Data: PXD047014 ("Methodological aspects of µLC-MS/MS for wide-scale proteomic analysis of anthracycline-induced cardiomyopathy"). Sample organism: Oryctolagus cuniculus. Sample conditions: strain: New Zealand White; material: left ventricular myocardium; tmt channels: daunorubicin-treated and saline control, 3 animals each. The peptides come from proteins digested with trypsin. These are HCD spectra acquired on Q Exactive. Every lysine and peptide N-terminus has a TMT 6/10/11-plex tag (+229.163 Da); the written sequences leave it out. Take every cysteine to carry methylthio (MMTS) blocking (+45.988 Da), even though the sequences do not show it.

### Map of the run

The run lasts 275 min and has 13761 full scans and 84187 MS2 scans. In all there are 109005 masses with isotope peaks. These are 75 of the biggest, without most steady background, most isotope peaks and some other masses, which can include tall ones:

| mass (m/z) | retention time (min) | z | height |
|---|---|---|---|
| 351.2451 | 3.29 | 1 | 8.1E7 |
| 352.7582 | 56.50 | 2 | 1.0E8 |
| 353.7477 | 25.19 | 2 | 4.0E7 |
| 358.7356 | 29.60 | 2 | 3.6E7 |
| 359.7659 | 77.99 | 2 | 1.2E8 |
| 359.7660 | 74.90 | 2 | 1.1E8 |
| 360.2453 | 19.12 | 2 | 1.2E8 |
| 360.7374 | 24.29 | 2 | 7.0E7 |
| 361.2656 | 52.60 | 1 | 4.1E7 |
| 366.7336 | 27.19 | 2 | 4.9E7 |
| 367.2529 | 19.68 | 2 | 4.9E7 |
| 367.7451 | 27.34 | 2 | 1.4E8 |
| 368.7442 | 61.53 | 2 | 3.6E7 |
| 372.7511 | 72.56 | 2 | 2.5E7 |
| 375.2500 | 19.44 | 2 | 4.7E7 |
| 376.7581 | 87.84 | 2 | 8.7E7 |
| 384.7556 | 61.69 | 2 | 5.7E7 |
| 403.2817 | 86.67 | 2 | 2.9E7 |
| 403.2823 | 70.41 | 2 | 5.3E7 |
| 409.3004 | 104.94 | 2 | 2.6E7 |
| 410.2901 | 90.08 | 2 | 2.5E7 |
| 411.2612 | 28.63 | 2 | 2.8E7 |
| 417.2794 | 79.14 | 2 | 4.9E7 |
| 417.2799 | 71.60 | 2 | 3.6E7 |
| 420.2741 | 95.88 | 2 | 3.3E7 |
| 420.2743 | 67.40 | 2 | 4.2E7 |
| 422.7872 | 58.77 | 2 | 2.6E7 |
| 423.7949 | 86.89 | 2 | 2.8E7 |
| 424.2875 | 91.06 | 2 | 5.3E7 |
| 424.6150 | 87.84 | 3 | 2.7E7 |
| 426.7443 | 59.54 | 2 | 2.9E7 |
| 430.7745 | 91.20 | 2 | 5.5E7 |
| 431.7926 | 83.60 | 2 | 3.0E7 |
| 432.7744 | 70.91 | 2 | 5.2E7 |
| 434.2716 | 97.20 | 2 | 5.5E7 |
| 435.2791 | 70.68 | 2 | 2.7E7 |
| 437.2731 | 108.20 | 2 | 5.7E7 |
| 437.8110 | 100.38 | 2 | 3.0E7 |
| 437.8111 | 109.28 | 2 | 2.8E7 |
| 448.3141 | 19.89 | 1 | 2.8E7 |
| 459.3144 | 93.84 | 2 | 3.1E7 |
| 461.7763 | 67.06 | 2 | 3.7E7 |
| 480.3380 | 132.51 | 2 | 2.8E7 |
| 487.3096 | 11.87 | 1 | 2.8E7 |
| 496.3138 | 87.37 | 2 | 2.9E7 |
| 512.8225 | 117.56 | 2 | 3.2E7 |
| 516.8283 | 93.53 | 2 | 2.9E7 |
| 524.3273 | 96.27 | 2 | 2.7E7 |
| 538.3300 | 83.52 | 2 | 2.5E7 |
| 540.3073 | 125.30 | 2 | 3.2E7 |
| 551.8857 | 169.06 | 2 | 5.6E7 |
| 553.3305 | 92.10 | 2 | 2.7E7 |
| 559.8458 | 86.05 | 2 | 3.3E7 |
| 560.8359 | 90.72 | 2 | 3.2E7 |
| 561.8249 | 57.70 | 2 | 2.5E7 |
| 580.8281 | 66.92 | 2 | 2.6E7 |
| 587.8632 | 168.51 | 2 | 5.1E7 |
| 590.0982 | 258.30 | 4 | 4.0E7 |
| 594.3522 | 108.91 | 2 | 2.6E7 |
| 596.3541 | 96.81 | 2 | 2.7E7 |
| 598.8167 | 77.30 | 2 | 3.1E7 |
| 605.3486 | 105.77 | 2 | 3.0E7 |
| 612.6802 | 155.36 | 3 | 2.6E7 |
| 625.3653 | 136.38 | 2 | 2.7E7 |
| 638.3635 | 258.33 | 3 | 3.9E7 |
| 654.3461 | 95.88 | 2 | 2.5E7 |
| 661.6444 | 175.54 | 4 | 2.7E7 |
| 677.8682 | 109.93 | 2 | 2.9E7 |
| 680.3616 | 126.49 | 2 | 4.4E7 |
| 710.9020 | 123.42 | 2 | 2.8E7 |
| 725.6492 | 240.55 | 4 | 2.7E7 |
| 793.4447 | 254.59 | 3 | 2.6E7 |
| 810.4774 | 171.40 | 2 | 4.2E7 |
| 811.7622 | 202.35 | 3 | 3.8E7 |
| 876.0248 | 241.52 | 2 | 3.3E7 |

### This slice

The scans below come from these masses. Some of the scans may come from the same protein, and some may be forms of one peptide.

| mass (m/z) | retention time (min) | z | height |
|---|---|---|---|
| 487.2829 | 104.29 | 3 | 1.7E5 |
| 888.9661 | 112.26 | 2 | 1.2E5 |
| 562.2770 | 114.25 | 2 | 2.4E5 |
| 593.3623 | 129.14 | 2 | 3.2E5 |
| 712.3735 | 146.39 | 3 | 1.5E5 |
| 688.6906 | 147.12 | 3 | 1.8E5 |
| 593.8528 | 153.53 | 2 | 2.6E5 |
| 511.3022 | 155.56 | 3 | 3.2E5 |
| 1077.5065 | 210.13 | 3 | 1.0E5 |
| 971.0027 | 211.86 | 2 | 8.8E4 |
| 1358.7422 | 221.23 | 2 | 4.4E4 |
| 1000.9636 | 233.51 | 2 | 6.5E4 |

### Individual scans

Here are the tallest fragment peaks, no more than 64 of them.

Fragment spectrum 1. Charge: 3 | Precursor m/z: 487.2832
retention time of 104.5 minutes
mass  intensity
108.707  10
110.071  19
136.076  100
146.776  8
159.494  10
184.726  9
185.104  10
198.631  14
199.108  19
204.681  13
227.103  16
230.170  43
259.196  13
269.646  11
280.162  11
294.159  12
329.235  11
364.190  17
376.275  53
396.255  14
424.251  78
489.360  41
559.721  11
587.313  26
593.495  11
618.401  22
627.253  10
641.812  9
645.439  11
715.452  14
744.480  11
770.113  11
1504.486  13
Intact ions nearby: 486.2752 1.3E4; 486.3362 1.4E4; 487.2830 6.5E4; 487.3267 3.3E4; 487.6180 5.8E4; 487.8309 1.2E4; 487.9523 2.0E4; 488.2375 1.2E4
Matches:
  GHYASPEIK - very strong, 99%
From: Spectrin alpha chain, non-erythrocytic 1 (SPTAN1, G1T346)
Peaks accounted for:
110.071	immonium H
136.076	immonium Y
199.108	internal PE-CO
227.103	internal PE
230.170	cleaved tag
259.196	a1
294.159	b3++
364.190	b5-H2O++
376.275	y1
396.255	a2
424.251	b2
489.360	y2
587.313	b3
618.401	y3
715.452	y4

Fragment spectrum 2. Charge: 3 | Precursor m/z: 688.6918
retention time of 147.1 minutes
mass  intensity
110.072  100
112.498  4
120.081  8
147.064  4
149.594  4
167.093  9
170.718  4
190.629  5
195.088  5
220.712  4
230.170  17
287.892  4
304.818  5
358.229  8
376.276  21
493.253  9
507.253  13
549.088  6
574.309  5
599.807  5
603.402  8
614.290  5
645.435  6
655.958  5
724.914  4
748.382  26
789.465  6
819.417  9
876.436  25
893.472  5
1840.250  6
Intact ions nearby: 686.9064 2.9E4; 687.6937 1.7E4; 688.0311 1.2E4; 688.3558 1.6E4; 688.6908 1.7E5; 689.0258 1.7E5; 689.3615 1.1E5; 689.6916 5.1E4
Matches:
  QFQDAGHFDADNIK - very strong, 99%
From: Spectrin alpha chain, non-erythrocytic 1 (SPTAN1, G1T346)
Peaks accounted for:
110.072	immonium H
120.081	immonium F
167.093	internal GH-CO
195.088	internal GH
230.170	cleaved tag
358.229	b1
376.276	y1
507.253	b7++
603.402	y3
748.382	b4
789.465	y5
819.417	b5
876.436	b6

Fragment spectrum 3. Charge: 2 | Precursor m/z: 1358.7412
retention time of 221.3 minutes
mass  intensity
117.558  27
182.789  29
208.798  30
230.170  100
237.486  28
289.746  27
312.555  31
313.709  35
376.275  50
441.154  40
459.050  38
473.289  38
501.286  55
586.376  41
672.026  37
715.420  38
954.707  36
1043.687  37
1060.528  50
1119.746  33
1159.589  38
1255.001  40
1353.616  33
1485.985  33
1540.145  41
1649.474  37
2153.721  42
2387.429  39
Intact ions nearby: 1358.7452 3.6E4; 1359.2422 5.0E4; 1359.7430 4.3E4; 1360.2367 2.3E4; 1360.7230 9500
Matches:
  EAALTSEEVGADLEQVEVLQK - moderate, 80%
From: Spectrin alpha chain, non-erythrocytic 1 (SPTAN1, G1T346), if the peptide is right
Peaks accounted for:
230.170	cleaved tag
376.275	y1
473.289	a3
501.286	b3
715.420	b5
1060.528	b8
1159.589	b9

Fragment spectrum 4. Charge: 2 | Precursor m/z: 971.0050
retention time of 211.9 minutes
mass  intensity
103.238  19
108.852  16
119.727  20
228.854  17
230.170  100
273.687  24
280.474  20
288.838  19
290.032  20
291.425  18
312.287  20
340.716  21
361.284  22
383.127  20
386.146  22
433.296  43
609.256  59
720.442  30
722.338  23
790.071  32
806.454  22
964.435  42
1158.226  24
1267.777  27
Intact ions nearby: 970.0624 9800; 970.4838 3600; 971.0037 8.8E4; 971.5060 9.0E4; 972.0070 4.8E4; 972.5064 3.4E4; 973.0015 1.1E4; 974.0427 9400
Matches:
  CTELNQAWSSLGK - strong, 90%
From: Spectrin alpha chain, non-erythrocytic 1 (SPTAN1, G1T346)
Peaks accounted for:
230.170	cleaved tag
433.296	y2
609.256	b3
720.442	y5
722.338	b4
964.435	b6

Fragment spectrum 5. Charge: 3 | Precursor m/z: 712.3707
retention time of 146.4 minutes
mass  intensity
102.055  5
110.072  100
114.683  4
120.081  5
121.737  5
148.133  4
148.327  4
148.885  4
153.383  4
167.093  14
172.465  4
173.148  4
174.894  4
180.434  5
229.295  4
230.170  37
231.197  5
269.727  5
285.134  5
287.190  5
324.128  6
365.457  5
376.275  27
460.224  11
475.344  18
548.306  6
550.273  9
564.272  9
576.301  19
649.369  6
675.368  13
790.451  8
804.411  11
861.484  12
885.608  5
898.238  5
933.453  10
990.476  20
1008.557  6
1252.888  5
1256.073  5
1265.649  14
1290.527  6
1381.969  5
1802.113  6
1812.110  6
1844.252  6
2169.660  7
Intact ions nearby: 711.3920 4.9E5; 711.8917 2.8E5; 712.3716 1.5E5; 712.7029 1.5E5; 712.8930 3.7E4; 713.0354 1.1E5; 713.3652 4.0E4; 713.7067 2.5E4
Matches:
  GSAMVEEGHFAAEDVK - very strong, 99%
From: Spectrin alpha chain, non-erythrocytic 1 (SPTAN1, G1T346)
Peaks accounted for:
102.055	immonium E
110.072	immonium H
120.081	immonium F
230.170	cleaved tag
285.134	internal HF
287.190	b1
324.128	internal EGH
376.275	y1
475.344	y2
548.306	a4
564.272	b9++
576.301	b4
675.368	b5
790.451	y5
804.411	b6
861.484	y6
933.453	b7
990.476	b8
1008.557	y7

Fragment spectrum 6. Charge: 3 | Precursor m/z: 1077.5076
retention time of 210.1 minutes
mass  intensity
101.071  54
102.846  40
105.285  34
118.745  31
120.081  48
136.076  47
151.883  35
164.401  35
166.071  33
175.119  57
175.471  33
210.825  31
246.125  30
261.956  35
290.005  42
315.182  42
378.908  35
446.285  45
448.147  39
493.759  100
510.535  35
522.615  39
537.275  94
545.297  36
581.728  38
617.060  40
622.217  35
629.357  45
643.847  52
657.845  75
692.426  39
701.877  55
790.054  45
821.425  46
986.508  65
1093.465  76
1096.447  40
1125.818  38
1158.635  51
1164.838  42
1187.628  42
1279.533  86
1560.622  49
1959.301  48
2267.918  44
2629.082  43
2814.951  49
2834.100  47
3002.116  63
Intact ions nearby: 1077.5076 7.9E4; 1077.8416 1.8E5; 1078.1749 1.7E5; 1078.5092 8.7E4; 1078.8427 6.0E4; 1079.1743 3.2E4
Matches:
  RQDLEDSLQAQQYFADANEAESWMR - strong, 90%
From: Spectrin alpha chain, non-erythrocytic 1 (SPTAN1, G1T346)
Peaks accounted for:
101.071	immonium Q
120.081	immonium F
136.076	immonium Y
175.119	y1
315.182	b3++
493.759	b6++
537.275	b7++
629.357	b3
657.845	b9++
821.425	b12++
986.508	b6
1093.465	y9
1279.533	y11

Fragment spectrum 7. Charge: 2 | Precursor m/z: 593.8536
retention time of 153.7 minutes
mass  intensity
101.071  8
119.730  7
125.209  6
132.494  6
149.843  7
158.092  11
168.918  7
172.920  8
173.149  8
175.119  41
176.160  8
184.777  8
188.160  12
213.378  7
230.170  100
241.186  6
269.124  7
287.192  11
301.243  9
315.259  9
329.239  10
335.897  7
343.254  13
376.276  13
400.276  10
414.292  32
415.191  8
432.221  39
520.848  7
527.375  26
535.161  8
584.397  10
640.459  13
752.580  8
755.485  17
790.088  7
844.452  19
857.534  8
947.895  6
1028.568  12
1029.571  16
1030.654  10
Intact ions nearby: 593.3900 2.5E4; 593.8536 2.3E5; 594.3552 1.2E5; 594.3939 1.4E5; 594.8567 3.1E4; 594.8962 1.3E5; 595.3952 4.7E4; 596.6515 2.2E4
Matches:
  LAILDQER - very strong, 99%
From: Spectrin alpha chain, non-erythrocytic 1 (SPTAN1, G1T346)
Peaks accounted for:
101.071	immonium Q
158.092	y1-NH3
175.119	y1
230.170	cleaved tag
315.259	a1
343.254	b1
414.292	b2
415.191	y3-NH3
432.221	y3
527.375	b3
640.459	b4
755.485	b5
844.452	y7

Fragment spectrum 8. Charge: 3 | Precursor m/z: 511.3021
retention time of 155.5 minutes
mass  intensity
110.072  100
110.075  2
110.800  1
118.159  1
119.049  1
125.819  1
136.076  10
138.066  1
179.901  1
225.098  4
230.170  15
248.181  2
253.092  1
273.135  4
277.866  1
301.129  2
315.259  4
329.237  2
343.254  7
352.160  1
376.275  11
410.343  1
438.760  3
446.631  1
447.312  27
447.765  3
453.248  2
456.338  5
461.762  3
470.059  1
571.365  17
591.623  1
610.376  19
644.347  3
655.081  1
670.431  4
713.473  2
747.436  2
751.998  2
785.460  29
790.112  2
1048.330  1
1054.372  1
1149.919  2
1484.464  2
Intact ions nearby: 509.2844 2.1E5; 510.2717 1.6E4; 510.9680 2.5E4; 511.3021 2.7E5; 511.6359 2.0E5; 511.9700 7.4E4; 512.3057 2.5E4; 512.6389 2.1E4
Matches:
  LIDVDHYAK - very strong, 99%
From: Spectrin alpha chain, non-erythrocytic 1 (SPTAN1, G1T346)
Peaks accounted for:
110.072	immonium H
136.076	immonium Y
225.098	internal DH-CO
230.170	cleaved tag
253.092	internal DH
273.135	internal HY-CO
301.129	internal HY
315.259	a1
343.254	b1
352.160	internal VDH
376.275	y1
447.312	y2
456.338	b2
461.762	b6++
571.365	b3
610.376	y3
670.431	b4
747.436	y4
785.460	b5

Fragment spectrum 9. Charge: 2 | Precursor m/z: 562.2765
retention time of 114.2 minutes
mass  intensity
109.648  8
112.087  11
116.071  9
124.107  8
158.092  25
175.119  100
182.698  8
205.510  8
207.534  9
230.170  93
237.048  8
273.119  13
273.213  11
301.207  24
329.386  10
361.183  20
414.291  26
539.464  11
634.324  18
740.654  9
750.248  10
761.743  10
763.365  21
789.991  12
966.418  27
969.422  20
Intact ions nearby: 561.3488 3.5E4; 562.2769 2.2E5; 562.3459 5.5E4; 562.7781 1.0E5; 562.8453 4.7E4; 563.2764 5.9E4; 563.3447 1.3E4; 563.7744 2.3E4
Matches:
  ALCAEADR - very strong, 98%
From: Spectrin alpha chain, non-erythrocytic 1 (SPTAN1, G1T346)
Peaks accounted for:
112.087	immonium R-NH3
158.092	y1-NH3
175.119	y1
230.170	cleaved tag
273.119	y2-NH3
273.213	a1
301.207	b1
361.183	y3
414.291	b2
634.324	b4
763.365	b5

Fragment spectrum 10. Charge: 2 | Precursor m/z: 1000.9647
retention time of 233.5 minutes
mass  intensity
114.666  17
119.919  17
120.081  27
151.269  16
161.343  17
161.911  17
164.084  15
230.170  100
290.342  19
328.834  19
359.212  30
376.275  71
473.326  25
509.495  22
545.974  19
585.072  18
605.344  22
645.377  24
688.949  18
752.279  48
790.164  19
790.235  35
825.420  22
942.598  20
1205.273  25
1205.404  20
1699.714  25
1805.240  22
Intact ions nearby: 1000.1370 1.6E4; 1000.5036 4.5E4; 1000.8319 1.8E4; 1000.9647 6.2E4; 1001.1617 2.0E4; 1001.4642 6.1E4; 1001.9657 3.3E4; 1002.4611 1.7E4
Matches:
  ECEDVMDWINDK - strong, 90%
From: Spectrin alpha chain, non-erythrocytic 1 (SPTAN1, G1T346)
Peaks accounted for:
230.170	cleaved tag
359.212	b1
376.275	y1
605.344	y3
752.279	b4

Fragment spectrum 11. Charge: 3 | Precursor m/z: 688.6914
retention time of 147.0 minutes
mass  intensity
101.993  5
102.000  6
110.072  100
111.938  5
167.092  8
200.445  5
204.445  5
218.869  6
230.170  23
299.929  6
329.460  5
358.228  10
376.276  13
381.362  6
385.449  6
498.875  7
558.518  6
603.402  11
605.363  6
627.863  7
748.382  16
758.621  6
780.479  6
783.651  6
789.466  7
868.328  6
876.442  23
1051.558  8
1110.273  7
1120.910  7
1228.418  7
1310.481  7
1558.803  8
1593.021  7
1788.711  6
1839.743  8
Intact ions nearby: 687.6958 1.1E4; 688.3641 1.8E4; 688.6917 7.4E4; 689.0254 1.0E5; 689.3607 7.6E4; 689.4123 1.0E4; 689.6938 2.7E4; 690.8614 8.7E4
Same precursor as scan 2 and at about the same time. Shared peaks include scan 2's b1, b4, b6, y1, y3 and y5.
Matches:
  QFQDAGHFDADNIK - very strong, 99%
From: Spectrin alpha chain, non-erythrocytic 1 (SPTAN1, G1T346)
Peaks accounted for:
110.072	immonium H
230.170	cleaved tag
358.228	b1
376.276	y1
603.402	y3
605.363	a3
748.382	b4
789.466	y5
876.442	b6
1051.558	y7

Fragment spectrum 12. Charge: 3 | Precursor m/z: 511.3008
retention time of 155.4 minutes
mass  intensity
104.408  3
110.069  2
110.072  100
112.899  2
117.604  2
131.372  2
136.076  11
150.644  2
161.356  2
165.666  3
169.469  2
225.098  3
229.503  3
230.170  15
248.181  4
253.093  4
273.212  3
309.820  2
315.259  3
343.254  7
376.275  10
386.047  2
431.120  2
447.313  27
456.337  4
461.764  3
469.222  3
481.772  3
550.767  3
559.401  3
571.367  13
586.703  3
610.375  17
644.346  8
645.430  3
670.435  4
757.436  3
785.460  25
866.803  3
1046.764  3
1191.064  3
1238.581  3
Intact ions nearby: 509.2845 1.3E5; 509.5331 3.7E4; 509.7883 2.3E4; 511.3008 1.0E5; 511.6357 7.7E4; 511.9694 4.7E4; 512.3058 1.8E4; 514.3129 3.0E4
The same precursor as scan 8 and at about the same time. Shared peaks include that scan's b2, b3, b4, b5, b6++, y1, y2 and y3.
Matches:
  LIDVDHYAK - very strong, 99%
From: Spectrin alpha chain, non-erythrocytic 1 (SPTAN1, G1T346)
Peaks accounted for:
110.072	immonium H
136.076	immonium Y
225.098	internal DH-CO
230.170	cleaved tag
253.093	internal DH
315.259	a1
343.254	b1
376.275	y1
447.313	y2
456.337	b2
461.764	b6++
571.367	b3
610.375	y3
670.435	b4
785.460	b5

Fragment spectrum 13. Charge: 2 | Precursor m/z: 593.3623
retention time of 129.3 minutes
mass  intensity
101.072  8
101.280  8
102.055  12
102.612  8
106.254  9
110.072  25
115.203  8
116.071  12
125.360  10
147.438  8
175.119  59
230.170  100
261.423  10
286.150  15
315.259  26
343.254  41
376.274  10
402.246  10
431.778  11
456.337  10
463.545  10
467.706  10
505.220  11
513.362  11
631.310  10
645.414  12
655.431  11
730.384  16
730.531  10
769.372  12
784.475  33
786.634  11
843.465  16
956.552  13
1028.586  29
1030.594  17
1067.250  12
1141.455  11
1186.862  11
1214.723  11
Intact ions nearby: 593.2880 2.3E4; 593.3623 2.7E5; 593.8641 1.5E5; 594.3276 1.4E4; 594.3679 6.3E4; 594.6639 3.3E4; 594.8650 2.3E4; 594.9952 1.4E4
Matches:
  LLGAAEVQR - very strong, 99%
From: Spectrin alpha chain, non-erythrocytic 1 (SPTAN1, G1T346)
Peaks accounted for:
101.072	immonium Q
102.055	immonium E
175.119	y1
230.170	cleaved tag
286.150	y2-NH3
315.259	a1
343.254	b1
402.246	y3
456.337	b2
513.362	b3
655.431	b5
730.384	y7
784.475	b6
843.465	y8

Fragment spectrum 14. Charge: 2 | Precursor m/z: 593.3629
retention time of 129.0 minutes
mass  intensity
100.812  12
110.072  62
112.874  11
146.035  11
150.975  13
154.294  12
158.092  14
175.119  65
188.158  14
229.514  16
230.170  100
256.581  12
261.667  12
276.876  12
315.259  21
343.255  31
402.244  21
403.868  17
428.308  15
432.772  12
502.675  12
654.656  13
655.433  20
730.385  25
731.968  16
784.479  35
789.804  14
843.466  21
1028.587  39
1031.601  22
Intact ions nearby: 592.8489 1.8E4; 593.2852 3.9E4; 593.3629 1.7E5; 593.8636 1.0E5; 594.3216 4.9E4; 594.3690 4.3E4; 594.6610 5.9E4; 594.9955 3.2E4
Same precursor as scan 13 and at about the same time. The peaks in common include scan 13's b1, b5, b6, y1, y3, y7 and y8.
Matches:
  LLGAAEVQR - very strong, 98%
From: Spectrin alpha chain, non-erythrocytic 1 (SPTAN1, G1T346)
Peaks accounted for:
158.092	y1-NH3
175.119	y1
230.170	cleaved tag
315.259	a1
343.255	b1
402.244	y3
655.433	b5
730.385	y7
784.479	b6
843.466	y8

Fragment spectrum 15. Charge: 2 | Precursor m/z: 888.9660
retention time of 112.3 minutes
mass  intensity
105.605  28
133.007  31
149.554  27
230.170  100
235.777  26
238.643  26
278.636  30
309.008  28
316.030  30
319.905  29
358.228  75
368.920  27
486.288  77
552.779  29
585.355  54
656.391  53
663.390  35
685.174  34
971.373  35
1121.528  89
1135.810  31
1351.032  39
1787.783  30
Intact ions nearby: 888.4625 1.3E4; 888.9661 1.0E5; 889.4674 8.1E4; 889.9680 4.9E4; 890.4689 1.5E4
Matches:
  QQVAPMDDETGK - strong, 90%
From: Spectrin alpha chain, non-erythrocytic 1 (SPTAN1, G1T346)
Peaks accounted for:
230.170	cleaved tag
358.228	b1
486.288	b2
585.355	b3
656.391	b4
663.390	y4
1121.528	y8

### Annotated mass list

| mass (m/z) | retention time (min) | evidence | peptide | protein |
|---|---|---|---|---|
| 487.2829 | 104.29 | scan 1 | GHYASPEIK | SPTAN1 |
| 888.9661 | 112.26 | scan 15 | QQVAPMDDETGK | SPTAN1 |
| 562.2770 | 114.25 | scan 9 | ALCAEADR | SPTAN1 |
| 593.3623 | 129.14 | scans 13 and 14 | LLGAAEVQR | SPTAN1 |
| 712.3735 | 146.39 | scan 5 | GSAMVEEGHFAAEDVK | SPTAN1 |
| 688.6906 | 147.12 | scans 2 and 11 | QFQDAGHFDADNIK | SPTAN1 |
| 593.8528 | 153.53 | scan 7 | LAILDQER | SPTAN1 |
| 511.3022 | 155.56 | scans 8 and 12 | LIDVDHYAK | SPTAN1 |
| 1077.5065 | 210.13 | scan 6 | RQDLEDSLQAQQYFADANEAESWMR | SPTAN1 |
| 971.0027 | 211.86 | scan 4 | CTELNQAWSSLGK | SPTAN1 |
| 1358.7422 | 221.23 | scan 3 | EAALTSEEVGADLEQVEVLQK (uncertain) | SPTAN1, if the peptide is right |
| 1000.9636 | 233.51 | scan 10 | ECEDVMDWINDK | SPTAN1 |

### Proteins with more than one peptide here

- Scans 1, 2, 4, 5, 6, 7, 8, 9, 10, 11, 12, 13, 14 and 15: 11 peptides of Spectrin alpha chain, non-erythrocytic 1 (SPTAN1, G1T346). These scans cover residues 200-211, 294-302, 356-363, 681-689, 786-799, 890-905, 926-950, 1001-1012, 1357-1369, 1452-1460 and 1463-1470 of its 2541 residues. Scan 3 may belong here too.